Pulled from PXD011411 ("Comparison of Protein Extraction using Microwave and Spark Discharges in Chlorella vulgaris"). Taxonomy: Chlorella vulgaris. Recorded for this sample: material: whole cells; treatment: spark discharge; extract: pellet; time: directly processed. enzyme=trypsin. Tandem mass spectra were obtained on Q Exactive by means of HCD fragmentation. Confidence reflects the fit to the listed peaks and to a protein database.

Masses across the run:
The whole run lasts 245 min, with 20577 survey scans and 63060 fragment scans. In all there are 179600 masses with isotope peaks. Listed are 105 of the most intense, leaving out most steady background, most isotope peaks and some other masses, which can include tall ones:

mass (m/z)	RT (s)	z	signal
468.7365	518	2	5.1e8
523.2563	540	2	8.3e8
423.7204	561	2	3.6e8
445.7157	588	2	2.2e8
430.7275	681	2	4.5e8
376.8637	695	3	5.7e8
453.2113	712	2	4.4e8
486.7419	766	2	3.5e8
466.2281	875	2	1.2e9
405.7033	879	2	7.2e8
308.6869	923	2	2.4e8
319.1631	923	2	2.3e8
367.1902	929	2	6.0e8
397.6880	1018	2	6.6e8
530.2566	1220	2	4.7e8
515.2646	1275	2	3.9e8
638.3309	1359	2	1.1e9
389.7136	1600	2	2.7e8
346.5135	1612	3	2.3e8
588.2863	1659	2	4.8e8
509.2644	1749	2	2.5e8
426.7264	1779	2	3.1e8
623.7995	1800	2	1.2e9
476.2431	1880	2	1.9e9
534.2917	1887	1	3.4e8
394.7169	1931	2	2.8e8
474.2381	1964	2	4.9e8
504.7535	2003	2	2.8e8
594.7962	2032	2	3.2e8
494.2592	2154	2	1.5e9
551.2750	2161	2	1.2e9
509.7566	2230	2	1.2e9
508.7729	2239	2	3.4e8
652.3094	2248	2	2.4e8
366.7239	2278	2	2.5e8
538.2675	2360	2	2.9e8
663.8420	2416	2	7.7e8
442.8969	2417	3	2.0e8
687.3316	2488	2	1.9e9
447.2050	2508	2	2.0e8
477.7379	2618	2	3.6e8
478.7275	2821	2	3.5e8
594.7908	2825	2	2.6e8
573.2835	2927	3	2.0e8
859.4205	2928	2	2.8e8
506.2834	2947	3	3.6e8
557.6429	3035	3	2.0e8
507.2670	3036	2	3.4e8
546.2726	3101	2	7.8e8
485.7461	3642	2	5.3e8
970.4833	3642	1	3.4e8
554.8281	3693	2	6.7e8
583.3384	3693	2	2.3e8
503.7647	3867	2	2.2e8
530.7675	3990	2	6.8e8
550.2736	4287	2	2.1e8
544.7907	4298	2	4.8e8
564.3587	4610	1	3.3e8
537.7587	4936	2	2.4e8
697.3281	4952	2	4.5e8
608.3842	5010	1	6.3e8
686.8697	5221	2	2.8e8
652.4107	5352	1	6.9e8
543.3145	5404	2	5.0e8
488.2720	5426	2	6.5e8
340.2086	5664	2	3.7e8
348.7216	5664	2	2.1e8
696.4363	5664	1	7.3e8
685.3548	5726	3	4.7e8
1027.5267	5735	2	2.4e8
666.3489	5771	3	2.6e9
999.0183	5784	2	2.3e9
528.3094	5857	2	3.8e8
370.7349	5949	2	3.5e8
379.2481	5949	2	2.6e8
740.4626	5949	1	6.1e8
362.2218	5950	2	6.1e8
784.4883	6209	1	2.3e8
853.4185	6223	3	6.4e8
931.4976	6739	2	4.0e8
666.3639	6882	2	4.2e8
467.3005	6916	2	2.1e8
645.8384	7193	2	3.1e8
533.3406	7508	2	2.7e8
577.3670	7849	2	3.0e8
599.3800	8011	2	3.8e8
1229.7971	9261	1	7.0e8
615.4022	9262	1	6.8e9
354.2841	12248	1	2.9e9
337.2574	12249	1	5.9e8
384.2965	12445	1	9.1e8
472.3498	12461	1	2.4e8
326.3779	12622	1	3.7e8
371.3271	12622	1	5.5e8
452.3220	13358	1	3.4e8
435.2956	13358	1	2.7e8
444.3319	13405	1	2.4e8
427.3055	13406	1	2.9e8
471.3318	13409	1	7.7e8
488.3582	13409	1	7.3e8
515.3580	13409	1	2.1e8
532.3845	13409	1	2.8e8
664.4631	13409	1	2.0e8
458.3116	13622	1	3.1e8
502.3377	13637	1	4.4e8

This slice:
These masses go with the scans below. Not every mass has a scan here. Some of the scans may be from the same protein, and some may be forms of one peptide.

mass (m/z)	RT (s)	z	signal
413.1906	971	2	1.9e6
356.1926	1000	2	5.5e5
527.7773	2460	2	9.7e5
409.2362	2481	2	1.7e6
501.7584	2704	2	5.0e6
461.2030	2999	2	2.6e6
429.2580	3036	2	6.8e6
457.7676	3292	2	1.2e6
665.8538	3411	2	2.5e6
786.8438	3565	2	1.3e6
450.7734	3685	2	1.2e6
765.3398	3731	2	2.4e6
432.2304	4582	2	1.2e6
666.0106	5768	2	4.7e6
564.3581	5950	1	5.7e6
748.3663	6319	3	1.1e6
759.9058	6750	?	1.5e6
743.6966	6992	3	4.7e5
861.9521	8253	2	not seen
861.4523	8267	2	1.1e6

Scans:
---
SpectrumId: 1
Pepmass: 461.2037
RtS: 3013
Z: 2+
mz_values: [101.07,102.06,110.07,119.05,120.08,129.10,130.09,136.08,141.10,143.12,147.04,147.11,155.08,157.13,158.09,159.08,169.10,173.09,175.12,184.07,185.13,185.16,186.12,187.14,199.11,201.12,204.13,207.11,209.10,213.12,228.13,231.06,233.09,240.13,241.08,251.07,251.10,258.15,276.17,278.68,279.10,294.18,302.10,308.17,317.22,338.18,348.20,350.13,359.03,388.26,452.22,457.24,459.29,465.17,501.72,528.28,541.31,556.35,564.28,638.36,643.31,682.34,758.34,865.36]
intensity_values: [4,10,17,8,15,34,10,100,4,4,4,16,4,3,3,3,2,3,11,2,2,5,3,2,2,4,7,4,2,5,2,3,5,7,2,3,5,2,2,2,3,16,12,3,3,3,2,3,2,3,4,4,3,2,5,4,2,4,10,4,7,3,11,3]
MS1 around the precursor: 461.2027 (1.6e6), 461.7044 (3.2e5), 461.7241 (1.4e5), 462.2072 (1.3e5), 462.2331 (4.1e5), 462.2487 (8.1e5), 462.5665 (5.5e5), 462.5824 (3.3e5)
Possible sequences:
* YDDAYFK: very high
Assigned peaks: immonium Y at 136.08, y1-H2O at 129.10, y1 at 147.11, y2 at 294.18, immonium F at 120.08, int. DDA at 302.10, y6 at 758.34, y1-NH3 at 130.09, y5 at 643.31, a2 at 251.10, y4 at 528.28, y3 at 457.24, int. DD at 231.06, int. DAY at 350.13, b2 at 279.10, y2-H2O at 276.17, b4 at 465.17

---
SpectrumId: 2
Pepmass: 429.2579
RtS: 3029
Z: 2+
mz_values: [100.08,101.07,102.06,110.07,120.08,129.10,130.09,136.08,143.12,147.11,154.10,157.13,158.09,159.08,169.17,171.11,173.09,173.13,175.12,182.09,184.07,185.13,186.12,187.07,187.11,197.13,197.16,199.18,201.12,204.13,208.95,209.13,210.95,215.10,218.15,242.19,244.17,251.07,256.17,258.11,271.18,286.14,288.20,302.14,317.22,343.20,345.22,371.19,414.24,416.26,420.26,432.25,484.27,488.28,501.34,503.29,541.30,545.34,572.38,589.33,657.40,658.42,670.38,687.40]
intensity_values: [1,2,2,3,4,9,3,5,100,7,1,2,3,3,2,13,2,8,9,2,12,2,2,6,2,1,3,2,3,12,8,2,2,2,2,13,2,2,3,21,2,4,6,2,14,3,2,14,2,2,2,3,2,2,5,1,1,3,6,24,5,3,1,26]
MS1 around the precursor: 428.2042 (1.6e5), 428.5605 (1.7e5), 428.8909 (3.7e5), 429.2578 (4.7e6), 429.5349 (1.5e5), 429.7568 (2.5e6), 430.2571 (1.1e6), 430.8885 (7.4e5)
Possible sequences:
* AVDAALLGK: very high
Assigned peaks: a2 at 143.12, y7 at 687.40, int. DAA at 258.11, y3 at 317.22, int. DAAL at 371.19, b2 at 171.11, y2 at 204.13, y1-H2O at 129.10, y1 at 147.11, int. DA at 187.07, y6 at 572.38, y5 at 501.34, b3 at 286.14, int. AAL at 256.17, y1-NH3 at 130.09, int. DA-CO at 159.08, int. AL at 185.13, y2-H2O at 186.12, y2-NH3 at 187.11, precursor-H2O(2+) at 420.26, int. VD at 215.10, int. AL-CO at 157.13, b6 at 541.30

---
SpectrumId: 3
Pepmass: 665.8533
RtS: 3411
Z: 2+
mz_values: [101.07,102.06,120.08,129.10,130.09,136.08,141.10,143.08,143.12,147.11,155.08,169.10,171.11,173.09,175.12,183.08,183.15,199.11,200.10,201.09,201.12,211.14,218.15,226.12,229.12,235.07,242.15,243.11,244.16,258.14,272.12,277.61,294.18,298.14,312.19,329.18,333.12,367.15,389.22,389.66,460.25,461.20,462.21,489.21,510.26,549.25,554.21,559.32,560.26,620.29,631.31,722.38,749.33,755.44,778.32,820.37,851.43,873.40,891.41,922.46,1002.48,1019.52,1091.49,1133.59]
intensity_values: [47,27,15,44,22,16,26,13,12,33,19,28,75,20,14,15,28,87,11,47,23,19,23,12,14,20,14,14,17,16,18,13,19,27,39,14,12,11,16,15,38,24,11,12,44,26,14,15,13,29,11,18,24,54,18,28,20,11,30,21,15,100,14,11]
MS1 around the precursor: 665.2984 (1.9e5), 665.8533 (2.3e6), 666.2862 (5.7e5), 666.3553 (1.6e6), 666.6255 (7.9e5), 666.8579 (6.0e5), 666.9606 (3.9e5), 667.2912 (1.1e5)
Possible sequences:
* TPLPAEYVANQK: very high
Assigned peaks: y9 at 1019.52, b2 at 199.11, a2 at 171.11, immonium Q at 101.07, y1-H2O at 129.10, y9(2+) at 510.26, b3 at 312.19, y4 at 460.25, y1 at 147.11, int. PAE at 298.14, immonium E at 102.06, int. PAEY at 461.20, y1-NH3 at 130.09, y8 at 922.46, y7 at 851.43, b3-H2O at 294.18, y6 at 722.38, y2-NH3 at 258.14, y3 at 389.22, immonium Y at 136.08, y9-NH3 at 1002.48, y5 at 559.32, int. PAEYVA at 631.31
Apparently also in the isolation window: NQM[Oxidation]M[Oxidation]QLQAEAAEASDEAK/3 at m/z 666.29, with y2 at 218.15, b2 at 243.11, y5 at 549.25, y6 at 620.29, y7 at 749.33, b6 at 778.32, y8 at 820.37, y9 at 891.41, y11 at 1091.49

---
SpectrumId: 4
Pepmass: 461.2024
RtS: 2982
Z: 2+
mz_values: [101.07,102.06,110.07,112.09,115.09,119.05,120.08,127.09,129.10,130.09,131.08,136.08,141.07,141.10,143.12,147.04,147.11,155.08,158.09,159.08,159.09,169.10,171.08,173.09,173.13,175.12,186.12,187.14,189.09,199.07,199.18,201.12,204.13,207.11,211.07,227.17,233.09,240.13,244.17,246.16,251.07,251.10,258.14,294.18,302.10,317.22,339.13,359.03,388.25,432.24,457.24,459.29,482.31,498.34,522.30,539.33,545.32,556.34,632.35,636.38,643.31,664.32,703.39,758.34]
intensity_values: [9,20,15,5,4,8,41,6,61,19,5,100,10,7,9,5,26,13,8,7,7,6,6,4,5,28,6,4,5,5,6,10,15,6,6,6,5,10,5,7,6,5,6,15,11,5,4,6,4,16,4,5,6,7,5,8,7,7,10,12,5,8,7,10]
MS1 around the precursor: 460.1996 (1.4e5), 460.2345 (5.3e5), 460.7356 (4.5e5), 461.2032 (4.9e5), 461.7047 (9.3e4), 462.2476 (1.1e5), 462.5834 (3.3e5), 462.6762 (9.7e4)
The same precursor as scan 1. Shared peaks include that scan's y1, y2, y3, y5 and y6.
Possible sequences:
* YDDAYFK: very high
Assigned peaks: immonium Y at 136.08, y1-H2O at 129.10, immonium F at 120.08, y1 at 147.11, y1-NH3 at 130.09, y2 at 294.18, int. DDA at 302.10, y6 at 758.34, a2 at 251.10, y5 at 643.31, y3 at 457.24

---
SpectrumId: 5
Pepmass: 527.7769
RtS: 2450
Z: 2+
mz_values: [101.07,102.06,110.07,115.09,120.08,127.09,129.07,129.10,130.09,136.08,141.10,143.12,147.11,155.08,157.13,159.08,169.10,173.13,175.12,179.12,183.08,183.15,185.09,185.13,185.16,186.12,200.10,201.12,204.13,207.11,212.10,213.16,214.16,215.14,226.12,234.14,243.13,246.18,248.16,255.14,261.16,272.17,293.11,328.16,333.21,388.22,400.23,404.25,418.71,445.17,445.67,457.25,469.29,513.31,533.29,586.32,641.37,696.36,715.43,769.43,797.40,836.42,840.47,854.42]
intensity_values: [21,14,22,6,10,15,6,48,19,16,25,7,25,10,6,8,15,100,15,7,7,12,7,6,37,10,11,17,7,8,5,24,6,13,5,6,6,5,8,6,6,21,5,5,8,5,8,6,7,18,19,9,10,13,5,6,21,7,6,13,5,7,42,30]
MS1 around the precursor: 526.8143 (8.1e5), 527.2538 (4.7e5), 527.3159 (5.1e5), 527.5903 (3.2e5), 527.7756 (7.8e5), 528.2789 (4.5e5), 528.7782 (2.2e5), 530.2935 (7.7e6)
Possible sequences:
* SLGTYEASVK: very high
Assigned peaks: a2 at 173.13, y1-H2O at 129.10, y8 at 854.42, y1 at 147.11, y1-NH3 at 130.09, b2 at 201.12, immonium Y at 136.08, immonium E at 102.06, y3 at 333.21, y6 at 696.36, y8-H2O at 836.42, y8-H2O(2+) at 418.71, y4 at 404.25, y5 at 533.29, y2 at 246.18, y7 at 797.40
Apparently also in the isolation window: VLAQQLQPR/2 at m/z 526.81, with y1 at 175.12, b2 at 213.16, y2 at 272.17, y3 at 400.23, y4 at 513.31, y5 at 641.37, y6 at 769.43, y7 at 840.47

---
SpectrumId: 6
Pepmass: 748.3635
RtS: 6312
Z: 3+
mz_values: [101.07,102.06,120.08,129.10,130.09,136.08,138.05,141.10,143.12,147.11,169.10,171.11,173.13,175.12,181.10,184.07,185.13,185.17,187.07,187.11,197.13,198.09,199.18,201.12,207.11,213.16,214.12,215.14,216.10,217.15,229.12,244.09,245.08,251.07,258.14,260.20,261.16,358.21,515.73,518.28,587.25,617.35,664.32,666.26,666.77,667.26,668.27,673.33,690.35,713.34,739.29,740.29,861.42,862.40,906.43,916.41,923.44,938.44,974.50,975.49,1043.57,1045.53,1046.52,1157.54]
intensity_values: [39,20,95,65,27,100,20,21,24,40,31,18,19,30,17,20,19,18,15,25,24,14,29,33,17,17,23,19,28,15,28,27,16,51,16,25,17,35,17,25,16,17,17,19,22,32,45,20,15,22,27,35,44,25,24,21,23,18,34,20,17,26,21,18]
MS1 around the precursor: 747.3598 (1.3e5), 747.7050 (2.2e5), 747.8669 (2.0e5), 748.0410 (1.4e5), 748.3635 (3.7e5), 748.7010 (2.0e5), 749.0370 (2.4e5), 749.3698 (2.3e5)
Possible sequences:
* VNYAGVTTNNYALDEVEELK via the M+1 peak: high
Assigned peaks: immonium Y at 136.08, y1-H2O at 129.10, y7 at 861.42, y1 at 147.11, y8 at 974.50, y1-NH3 at 130.09, y9 at 1045.53, y2 at 260.20, y4 at 518.28, b2 at 214.12, immonium E at 102.06, y5 at 617.35, int. GVT at 258.14

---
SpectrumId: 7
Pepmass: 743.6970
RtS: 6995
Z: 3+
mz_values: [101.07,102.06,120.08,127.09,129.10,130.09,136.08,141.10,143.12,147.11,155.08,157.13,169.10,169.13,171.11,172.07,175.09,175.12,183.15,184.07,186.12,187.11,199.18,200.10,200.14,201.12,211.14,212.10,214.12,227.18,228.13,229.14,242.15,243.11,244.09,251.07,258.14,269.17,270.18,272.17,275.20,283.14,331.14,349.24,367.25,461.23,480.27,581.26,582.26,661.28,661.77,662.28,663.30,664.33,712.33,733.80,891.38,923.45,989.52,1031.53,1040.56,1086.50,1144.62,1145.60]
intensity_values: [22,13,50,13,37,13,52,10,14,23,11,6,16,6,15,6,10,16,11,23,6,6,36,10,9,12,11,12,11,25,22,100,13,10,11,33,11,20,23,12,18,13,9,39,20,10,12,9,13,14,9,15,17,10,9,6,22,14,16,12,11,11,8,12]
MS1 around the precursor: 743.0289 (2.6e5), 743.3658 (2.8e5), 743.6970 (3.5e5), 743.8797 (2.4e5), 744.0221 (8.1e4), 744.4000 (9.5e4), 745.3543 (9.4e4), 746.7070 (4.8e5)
Possible sequences:
* AMQAAALAGDVAAYSTAAM[Oxidation]GLEK via the M+2 peak: low
Assigned peaks: immonium Y at 136.08, y1-H2O at 129.10, y1 at 147.11, immonium Q at 101.07, y9 at 923.45, y1-NH3 at 130.09, immonium E at 102.06, y2-H2O at 258.14, a2 at 175.09, y6 at 664.33, b3 at 331.14

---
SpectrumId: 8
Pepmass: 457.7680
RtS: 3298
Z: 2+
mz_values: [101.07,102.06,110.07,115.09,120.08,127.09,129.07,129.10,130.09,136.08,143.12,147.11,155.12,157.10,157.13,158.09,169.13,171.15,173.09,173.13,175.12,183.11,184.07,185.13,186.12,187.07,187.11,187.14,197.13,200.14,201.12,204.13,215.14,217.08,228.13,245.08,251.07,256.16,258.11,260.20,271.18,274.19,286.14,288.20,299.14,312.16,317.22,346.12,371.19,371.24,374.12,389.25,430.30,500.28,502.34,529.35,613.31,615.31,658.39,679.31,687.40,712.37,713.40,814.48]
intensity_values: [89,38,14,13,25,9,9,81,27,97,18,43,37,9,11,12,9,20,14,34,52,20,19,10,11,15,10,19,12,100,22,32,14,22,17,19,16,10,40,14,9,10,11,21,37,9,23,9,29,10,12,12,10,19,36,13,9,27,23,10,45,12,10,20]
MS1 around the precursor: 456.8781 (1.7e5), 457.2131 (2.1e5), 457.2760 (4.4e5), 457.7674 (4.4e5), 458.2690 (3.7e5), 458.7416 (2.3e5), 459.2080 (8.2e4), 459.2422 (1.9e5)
Relative to scan 2, this peptide measures about 57.02 Da heavier. Recurring here: scan 2's y1, y2, y3 and y7. Shifted by that mass: that scan's b2 to 228.13.
Possible sequences:
* [Carbamidomethyl]-AVDAALLGK: moderate
Assigned peaks: a2 at 200.14, a1 at 101.07, y1-H2O at 129.10, y7 at 687.40, y1 at 147.11, int. DAA at 258.11, y2 at 204.13, int. DAAL at 371.19, y1-NH3 at 130.09, y3 at 317.22, b2 at 228.13, y2-H2O at 186.12, y2-NH3 at 187.11, int. AAL at 256.16, y4 at 430.30, b1 at 129.07

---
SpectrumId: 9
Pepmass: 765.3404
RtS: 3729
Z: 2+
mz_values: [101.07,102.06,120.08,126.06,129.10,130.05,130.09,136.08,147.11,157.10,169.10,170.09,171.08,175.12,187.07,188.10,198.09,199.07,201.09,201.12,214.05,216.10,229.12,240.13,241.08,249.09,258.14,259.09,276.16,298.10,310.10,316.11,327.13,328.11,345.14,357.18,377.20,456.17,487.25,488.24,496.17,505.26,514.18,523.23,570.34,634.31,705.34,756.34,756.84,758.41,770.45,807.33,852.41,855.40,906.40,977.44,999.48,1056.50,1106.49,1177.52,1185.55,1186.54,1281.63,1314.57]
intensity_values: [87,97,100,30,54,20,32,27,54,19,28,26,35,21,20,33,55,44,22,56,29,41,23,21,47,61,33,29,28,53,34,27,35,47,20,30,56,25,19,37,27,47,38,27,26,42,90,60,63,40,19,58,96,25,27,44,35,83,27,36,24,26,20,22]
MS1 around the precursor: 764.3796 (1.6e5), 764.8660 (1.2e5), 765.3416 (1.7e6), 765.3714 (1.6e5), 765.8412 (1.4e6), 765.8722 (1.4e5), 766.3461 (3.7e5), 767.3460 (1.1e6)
Possible sequences:
* QSEEGFFAEQTEK: very high
Assigned peaks: immonium F at 120.08, immonium E at 102.06, y7 at 852.41, y6 at 705.34, a1 at 101.07, y9 at 1056.50, precursor-H2O(2+) M+1 at 756.84, precursor-H2O(2+) at 756.34, b7-H2O at 807.33, y3 at 377.20, b2-H2O at 198.09, y1 at 147.11, y1-H2O at 129.10, int. EEG-H2O at 298.10, b3-NH3 at 328.11, int. EE-H2O at 241.08, y4 at 505.26, b2-NH3 at 199.07, y5 at 634.31, b2 at 216.10, b5-NH3 at 514.18, y4-NH3 at 488.24, b3-H2O at 327.13, y8 at 999.48, y2-H2O at 258.14, a2 at 188.10, y1-NH3 at 130.09, int. EE at 259.09, y2 at 276.16, int. EEG at 316.11, y10 M+1 at 1186.54, b4-H2O at 456.17, y10 at 1185.55, int. AE at 201.09, b3 at 345.14, int. EG at 187.07, y4-H2O at 487.25

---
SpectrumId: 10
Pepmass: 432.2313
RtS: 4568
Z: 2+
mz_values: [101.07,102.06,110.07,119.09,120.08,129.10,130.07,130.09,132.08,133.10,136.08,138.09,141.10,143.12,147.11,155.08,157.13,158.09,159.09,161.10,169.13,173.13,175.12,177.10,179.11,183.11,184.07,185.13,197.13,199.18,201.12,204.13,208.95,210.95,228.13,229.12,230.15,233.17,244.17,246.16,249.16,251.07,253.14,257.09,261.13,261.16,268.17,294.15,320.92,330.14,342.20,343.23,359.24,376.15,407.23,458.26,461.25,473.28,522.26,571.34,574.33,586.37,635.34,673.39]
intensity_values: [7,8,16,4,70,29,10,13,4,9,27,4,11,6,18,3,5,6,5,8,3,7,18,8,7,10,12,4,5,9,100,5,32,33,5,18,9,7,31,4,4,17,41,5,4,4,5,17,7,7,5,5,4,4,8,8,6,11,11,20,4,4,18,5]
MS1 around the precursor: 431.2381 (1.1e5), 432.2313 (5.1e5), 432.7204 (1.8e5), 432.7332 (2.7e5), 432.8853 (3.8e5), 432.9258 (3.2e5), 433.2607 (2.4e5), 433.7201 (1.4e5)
Possible sequences:
* DLLDIM[Oxidation]K: very high
Assigned peaks: a2 at 201.12, y1-H2O at 129.10, y5-CH4SO at 571.34, y1 at 147.11, y5 at 635.34, b2 at 229.12, y2 at 294.15, y1-NH3 at 130.09, y4 at 522.26, y2-CH4SO at 230.15, y4-CH4SO at 458.26, y3 at 407.23, b3 at 342.20, y3-CH4SO at 343.23, int. DIM[Oxidation] at 376.15

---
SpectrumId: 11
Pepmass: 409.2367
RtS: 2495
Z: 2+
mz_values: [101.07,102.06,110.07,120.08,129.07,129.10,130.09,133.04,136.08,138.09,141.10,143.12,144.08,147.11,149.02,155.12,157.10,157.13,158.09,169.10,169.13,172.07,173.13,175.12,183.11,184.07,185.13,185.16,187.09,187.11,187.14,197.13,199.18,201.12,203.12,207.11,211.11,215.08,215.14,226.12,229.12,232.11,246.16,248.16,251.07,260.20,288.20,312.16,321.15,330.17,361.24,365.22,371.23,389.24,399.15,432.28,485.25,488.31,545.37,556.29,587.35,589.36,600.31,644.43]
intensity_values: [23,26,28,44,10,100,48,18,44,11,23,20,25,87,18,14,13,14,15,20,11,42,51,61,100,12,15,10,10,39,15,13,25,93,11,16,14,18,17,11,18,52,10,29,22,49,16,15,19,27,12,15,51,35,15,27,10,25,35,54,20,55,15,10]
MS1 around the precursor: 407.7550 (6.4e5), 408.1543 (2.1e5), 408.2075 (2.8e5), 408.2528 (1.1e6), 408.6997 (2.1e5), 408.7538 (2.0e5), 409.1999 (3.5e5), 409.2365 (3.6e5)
Possible sequences:
* EVTVELK: very high
Assigned peaks: y1-H2O at 129.10, a2 at 201.12, y1 at 147.11, y5 at 589.36, y3-H2O at 371.23, y2 at 260.20, y1-NH3 at 130.09, y3 at 389.24, b3 at 330.17, a1 at 102.06, y4 at 488.31, b2 at 229.12, b3-H2O at 312.16, b2-H2O at 211.11

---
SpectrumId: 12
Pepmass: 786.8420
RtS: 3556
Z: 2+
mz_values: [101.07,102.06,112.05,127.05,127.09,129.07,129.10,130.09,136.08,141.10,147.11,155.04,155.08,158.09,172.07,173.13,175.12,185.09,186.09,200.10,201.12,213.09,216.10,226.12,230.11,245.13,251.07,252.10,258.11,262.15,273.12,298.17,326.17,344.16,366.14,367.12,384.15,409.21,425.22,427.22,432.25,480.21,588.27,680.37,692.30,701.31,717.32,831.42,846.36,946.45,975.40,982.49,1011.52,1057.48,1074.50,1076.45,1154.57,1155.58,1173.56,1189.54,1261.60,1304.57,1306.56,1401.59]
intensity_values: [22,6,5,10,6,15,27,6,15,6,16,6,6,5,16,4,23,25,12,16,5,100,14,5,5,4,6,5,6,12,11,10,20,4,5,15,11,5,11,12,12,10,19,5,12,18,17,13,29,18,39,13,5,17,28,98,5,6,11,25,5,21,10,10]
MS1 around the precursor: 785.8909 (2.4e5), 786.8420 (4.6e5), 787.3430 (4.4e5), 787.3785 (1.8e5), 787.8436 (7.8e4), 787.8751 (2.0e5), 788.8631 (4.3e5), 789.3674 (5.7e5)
Possible sequences:
* GNPDITEEEYYSR: very high
Assigned peaks: int. PD at 213.09, y8 at 1076.45, y7 at 975.40, y6 at 846.36, y9 at 1189.54, int. PD-CO at 185.09, y1 at 175.12, y10 at 1304.57, int. PDI at 326.17, y4 at 588.27, y11(2+) at 701.31, y5 at 717.32, b2 at 172.07, b4-NH3 at 367.12, immonium Y at 136.08, y2 at 262.15, int. PDIT at 427.22, y11-H2O(2+) at 692.30, b4 at 384.15, y3 at 425.22, b5-NH3 at 480.21, y11 at 1401.59, b2-NH3 at 155.04, immonium E at 102.06, b3-NH3 at 252.10, y1-NH3 at 158.09, b4-H2O at 366.14, y2-NH3 at 245.13

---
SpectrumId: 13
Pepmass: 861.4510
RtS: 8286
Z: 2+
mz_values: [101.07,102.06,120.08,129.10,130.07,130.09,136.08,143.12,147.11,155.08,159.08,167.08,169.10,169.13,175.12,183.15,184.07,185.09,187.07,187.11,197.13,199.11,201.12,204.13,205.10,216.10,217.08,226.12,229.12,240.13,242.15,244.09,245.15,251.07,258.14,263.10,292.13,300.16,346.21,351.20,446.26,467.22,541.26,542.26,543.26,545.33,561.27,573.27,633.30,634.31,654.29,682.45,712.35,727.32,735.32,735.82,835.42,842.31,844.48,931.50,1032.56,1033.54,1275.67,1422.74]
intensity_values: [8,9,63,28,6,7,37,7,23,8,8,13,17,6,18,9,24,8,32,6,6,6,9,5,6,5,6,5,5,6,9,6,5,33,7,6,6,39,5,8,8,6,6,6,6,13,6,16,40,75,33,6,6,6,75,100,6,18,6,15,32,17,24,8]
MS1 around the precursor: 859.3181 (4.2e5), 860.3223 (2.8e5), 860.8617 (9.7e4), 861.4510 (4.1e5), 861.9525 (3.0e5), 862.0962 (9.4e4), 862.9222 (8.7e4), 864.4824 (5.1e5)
Possible sequences:
* DAIFGSVTSADLVDAIK: very high
Assigned peaks: immonium F at 120.08, b3 at 300.16, y10 at 1032.56, b2 at 187.07, y1-H2O at 129.10, y13 at 1275.67, y1 at 147.11, b6-H2O at 573.27, y9 at 931.50, y5 at 545.33, y14 at 1422.74, y4 at 446.26, a2 at 159.08, y1-NH3 at 130.09, int. FGS at 292.13, y8 at 844.48

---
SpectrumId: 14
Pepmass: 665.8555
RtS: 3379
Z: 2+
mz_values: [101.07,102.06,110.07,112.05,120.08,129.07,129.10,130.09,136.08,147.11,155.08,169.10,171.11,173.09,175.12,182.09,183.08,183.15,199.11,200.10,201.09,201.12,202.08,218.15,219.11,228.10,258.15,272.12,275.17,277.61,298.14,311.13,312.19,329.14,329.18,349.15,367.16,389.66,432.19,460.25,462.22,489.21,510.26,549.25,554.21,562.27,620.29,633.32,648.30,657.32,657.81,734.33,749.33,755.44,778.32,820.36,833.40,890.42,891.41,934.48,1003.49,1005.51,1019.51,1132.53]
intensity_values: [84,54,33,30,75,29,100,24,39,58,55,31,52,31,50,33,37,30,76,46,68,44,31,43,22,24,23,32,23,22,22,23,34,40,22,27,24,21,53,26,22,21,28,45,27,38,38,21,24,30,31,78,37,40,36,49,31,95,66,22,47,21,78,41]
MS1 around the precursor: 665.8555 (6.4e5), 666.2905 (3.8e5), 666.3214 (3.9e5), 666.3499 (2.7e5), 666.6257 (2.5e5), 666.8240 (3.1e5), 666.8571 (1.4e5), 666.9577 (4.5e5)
Same precursor as scan 3. Shared peaks include scan 3's b2, b3, y1, y4, y9 and y9(2+).
Possible sequences:
* TPLPAEYVANQK: high
Assigned peaks: y1-H2O at 129.10, immonium Q at 101.07, y9 at 1019.51, b2 at 199.11, y1 at 147.11, immonium E at 102.06, a2 at 171.11, immonium Y at 136.08, b3 at 312.19, y9(2+) at 510.26, y4 at 460.25, y1-NH3 at 130.09, y2-NH3 at 258.15, y2 at 275.17
Apparently also in the isolation window: QAELGVGDC[Carbamidomethyl]GGLR/2 at m/z 666.32, with y1 at 175.12, b2 at 200.10, b3 at 329.14, y5 at 562.27, y7 at 734.33, y8 at 833.40, y9 at 890.42, y10 at 1003.49, y11 at 1132.53

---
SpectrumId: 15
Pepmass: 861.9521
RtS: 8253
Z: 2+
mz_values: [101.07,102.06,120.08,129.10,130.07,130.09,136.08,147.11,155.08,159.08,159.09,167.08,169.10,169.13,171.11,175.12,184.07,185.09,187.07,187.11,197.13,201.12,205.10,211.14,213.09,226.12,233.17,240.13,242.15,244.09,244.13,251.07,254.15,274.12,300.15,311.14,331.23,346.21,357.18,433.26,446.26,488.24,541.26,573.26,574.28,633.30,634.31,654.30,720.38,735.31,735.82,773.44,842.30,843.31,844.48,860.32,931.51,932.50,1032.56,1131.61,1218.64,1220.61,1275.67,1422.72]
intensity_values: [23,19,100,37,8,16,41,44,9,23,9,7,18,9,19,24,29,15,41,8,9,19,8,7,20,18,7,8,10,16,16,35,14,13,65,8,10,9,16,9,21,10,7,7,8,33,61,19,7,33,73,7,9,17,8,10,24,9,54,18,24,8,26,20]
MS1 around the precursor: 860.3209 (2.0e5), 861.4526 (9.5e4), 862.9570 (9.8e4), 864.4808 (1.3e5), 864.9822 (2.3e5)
Possible sequences:
* DAIFGSVTSADLVDAIK via the M+1 peak: very high
Assigned peaks: immonium F at 120.08, b3 at 300.15, y10 at 1032.56, y1 at 147.11, b2 at 187.07, y1-H2O at 129.10, y13 at 1275.67, y12 at 1218.64, y9 at 931.51, a2 at 159.08, y4 at 446.26, y14 at 1422.72, int. GSV-H2O at 226.12, y11 at 1131.61, y1-NH3 at 130.09, int. GSV at 244.13, y3 at 331.23, y8 at 844.48, b6-H2O at 573.26, y7 at 773.44

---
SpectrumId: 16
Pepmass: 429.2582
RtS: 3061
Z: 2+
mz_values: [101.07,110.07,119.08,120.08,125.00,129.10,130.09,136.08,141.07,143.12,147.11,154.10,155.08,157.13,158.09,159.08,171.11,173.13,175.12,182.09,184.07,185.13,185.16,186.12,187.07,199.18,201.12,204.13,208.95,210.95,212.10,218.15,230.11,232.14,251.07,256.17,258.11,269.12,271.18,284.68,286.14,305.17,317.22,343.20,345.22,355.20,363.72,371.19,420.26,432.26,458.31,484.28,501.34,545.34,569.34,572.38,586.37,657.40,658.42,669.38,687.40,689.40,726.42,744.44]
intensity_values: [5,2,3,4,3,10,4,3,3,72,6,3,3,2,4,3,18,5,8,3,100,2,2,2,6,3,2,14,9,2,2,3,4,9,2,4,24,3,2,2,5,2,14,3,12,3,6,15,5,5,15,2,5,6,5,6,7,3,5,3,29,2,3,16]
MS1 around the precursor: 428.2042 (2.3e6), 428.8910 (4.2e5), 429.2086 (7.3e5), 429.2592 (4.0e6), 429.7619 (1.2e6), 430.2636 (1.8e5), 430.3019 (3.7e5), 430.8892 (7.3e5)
Same precursor as scan 2. Shared peaks include that scan's b2, b3, y1, y2, y3, y5, y6 and y7.
Possible sequences:
* AVDAALLGK: very high
Assigned peaks: a2 at 143.12, y7 at 687.40, int. DAA at 258.11, b2 at 171.11, int. DAAL at 371.19, y3 at 317.22, y2 at 204.13, y1-H2O at 129.10, y6 at 572.38, y1 at 147.11, y5 at 501.34, b3 at 286.14, int. AAL at 256.17, y1-NH3 at 130.09, y2-H2O at 186.12

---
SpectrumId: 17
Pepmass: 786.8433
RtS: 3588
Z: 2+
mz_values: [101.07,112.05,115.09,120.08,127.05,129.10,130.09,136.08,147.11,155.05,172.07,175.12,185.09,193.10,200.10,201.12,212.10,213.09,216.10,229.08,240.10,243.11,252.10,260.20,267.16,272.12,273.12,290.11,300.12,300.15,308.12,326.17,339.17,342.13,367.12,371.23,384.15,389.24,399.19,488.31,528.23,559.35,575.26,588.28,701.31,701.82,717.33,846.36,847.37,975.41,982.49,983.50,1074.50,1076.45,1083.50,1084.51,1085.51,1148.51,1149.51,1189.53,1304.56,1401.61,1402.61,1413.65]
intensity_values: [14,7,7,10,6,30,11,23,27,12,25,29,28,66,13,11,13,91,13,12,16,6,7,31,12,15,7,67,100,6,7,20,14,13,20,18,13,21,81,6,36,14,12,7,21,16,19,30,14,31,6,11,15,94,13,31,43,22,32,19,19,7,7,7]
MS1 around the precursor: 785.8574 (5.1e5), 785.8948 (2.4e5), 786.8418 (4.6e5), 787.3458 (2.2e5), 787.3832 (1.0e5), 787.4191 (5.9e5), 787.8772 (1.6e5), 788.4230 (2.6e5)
The same precursor as scan 12. The peaks in common include that scan's y5, y6, y7, y8, y9, y10, y11 and y11(2+).
Possible sequences:
* GNPDITEEEYYSR: very high
Assigned peaks: y8 at 1076.45, y7 at 975.41, y6 at 846.36, y1 at 175.12, b2 at 172.07, immonium Y at 136.08, y11(2+) at 701.31, int. PDI at 326.17, b4-NH3 at 367.12, y9 at 1189.53, y10 at 1304.56, y5 at 717.33, b4 at 384.15, b2-NH3 at 155.05, y11 M+1 at 1402.61, y4 at 588.28, b3-NH3 at 252.10, y11 at 1401.61

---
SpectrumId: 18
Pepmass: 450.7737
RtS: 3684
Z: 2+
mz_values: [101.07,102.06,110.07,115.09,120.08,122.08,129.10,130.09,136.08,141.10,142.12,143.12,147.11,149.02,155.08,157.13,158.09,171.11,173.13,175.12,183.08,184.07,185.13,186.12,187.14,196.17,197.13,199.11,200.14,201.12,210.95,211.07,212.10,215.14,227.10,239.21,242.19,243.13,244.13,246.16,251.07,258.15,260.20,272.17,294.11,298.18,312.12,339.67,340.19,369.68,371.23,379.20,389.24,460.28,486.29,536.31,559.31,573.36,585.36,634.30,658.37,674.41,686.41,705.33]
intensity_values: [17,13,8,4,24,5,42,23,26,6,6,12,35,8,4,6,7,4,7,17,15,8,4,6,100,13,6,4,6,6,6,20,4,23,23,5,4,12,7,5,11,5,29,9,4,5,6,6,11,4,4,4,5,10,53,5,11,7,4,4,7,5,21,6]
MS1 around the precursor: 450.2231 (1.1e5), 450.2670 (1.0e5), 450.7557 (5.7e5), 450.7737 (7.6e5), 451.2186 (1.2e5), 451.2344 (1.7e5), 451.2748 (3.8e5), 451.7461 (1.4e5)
Possible sequences:
* TITVPEIK: very high
Assigned peaks: a2 at 187.14, y4 at 486.29, y1-H2O at 129.10, y1 at 147.11, y2 at 260.20, b2 at 215.14, y1-NH3 at 130.09, y6 at 686.41, immonium E at 102.06, int. PEI at 340.19, b2-H2O at 197.13, y3 at 389.24, b3-H2O at 298.18, y5 at 585.36, y2-H2O at 242.19, y3-H2O at 371.23

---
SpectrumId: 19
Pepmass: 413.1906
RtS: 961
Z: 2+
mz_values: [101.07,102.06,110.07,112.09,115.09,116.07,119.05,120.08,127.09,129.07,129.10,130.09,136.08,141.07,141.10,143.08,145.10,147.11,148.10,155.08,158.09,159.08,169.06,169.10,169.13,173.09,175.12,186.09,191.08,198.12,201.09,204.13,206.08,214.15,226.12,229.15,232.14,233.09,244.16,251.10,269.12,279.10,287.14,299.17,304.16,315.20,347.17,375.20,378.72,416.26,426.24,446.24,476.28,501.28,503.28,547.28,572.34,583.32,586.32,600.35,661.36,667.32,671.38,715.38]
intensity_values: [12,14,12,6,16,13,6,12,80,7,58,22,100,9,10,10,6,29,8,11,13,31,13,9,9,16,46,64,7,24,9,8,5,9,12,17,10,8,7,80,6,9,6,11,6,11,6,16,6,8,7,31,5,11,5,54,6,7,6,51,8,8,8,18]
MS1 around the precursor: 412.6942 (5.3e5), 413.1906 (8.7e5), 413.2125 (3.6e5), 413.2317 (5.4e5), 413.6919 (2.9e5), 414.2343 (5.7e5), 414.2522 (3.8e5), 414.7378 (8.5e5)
Possible sequences:
* DYTAAER: high
Assigned peaks: immonium Y at 136.08, a2 at 251.10, y5 at 547.28, y1 at 175.12, y4 at 446.24, y3 at 375.20, immonium E at 102.06, y1-NH3 at 158.09, b2 at 279.10, immonium R-NH3 at 112.09, y2 at 304.16, y2-NH3 at 287.14, y6-NH3(2+) at 347.17

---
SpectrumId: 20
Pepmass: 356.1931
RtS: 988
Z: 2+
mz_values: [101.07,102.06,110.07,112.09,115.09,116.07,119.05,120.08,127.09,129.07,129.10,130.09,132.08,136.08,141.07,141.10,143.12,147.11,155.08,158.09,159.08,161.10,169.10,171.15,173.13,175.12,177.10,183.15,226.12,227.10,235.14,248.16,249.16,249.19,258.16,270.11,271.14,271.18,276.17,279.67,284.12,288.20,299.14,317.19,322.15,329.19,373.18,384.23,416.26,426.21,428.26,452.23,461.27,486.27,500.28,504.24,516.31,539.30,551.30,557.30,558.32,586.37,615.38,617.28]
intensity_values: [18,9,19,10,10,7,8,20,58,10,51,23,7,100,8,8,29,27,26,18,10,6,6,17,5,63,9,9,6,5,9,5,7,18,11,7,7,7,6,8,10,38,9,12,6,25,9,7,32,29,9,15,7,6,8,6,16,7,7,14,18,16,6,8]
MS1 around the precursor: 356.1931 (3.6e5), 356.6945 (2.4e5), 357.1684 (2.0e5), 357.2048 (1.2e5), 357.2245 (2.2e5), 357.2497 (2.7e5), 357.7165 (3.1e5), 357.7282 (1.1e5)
Possible sequences:
* GPEVPGR: very low
Assigned peaks: y1 at 175.12, a2 at 127.09, b2 at 155.08, y3 at 329.19, y1-NH3 at 158.09, y5 at 557.30, b3 at 284.12, immonium R-NH3 at 112.09, y4 at 428.26, immonium E at 102.06, y5-H2O at 539.30

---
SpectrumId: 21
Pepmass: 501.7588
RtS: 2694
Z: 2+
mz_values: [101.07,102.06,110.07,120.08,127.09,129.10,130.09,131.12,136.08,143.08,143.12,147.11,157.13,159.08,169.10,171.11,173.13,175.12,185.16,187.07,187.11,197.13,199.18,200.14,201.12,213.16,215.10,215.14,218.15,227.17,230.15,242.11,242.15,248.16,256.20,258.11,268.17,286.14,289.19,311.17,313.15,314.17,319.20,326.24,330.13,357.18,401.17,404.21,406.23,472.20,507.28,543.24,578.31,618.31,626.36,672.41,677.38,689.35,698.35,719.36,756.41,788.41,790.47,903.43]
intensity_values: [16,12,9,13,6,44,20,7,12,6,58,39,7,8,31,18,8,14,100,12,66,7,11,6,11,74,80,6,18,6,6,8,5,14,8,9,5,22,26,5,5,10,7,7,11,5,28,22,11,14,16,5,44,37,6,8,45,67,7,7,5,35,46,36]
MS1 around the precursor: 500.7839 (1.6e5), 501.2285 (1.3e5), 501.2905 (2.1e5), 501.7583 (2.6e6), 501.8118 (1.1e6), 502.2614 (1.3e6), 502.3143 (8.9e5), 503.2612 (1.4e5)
Possible sequences:
* VDVADVDAAK: very high
Assigned peaks: b2 at 215.10, y7 at 689.35, a2 at 187.11, y1-H2O at 129.10, y1 at 147.11, y6 at 618.31, y8 at 788.41, int. DVAD at 401.17, y3 at 289.19, int. DVA at 286.14, y4 at 404.21, y1-NH3 at 130.09, y2 at 218.15, y2-NH3 at 201.12, int. DVD at 330.13, b3 at 314.17, int. DAA at 258.11, y2-H2O at 200.14, int. VDAA at 357.18
Apparently also in the isolation window: VLIVATSATK/2 at m/z 501.81, with b2 at 213.16, y2 at 248.16, y3 at 319.20, b3 at 326.24, y4 at 406.23, y5 at 507.28, y6 at 578.31, y7 at 677.38, y8 at 790.47

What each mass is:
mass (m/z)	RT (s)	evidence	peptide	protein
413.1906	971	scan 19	DYTAAER	Nitrate transporter (A0A9D4YX29)
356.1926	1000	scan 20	GPEVPGR (only a guess)	Uncharacterized protein (A0A9D4TMT6), if the peptide is right
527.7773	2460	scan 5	SLGTYEASVK	Large ribosomal subunit protein bL9c (A0A9D4Z0I4)
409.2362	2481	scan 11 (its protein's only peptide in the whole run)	EVTVELK	Sm-like protein LSM2 (A0A9D4TV36) (rests on one peptide)
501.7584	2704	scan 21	VDVADVDAAK	60S ribosomal protein L6 (A0A9D4TUH9)
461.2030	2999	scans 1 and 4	YDDAYFK	60S ribosomal protein L6 (A0A9D4TUH9)
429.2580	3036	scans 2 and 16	AVDAALLGK	60S ribosomal protein L6 (A0A9D4TUH9)
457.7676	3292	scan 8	[Carbamidomethyl]-AVDAALLGK (uncertain)	60S ribosomal protein L6 (A0A9D4TUH9), if the peptide is right
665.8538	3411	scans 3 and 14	TPLPAEYVANQK	60S ribosomal protein L6 (A0A9D4TUH9)
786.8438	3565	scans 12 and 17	GNPDITEEEYYSR	Nitrate transporter (A0A9D4YX29)
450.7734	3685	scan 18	TITVPEIK	Large ribosomal subunit protein bL9c (A0A9D4Z0I4)
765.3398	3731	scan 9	QSEEGFFAEQTEK	60S ribosomal protein L6 (A0A9D4TUH9)
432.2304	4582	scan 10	DLLDIM[Oxidation]K	Uncharacterized protein (A0A9D4TMT6)
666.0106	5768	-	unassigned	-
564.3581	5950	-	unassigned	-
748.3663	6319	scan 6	VNYAGVTTNNYALDEVEELK via the M+1 peak	Photosystem I reaction center subunit IV (A0A9D4TRA9)
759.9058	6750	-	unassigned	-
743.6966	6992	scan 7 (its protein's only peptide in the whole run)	AMQAAALAGDVAAYSTAAM[Oxidation]GLEK via the M+2 peak (uncertain)	Uncharacterized protein (A0A9D4YUN3), if the peptide is right (rests on one peptide)
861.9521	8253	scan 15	DAIFGSVTSADLVDAIK via the M+1 peak	Large ribosomal subunit protein bL9c (A0A9D4Z0I4)
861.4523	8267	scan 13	DAIFGSVTSADLVDAIK	Large ribosomal subunit protein bL9c (A0A9D4Z0I4)

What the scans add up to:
- Scans 1, 2, 3, 4, 9, 14, 16 and 21: 5 peptides of 60S ribosomal protein L6 (D9Q98_002847, A0A9D4TUH9). These scans cover residues 136-152 and 161-194 of its 220 residues. Scan 8 may belong here too.
- Scans 5, 13, 15 and 18: 3 peptides of Large ribosomal subunit protein bL9c (D9Q98_002213, A0A9D4Z0I4). These scans cover residues 133-149 and 160-177 of its 196 residues.
- Scans 12, 17 and 19: 2 peptides of Nitrate transporter (D9Q98_009253, A0A9D4YX29). These scans cover residues 518-537 of its 578 residues.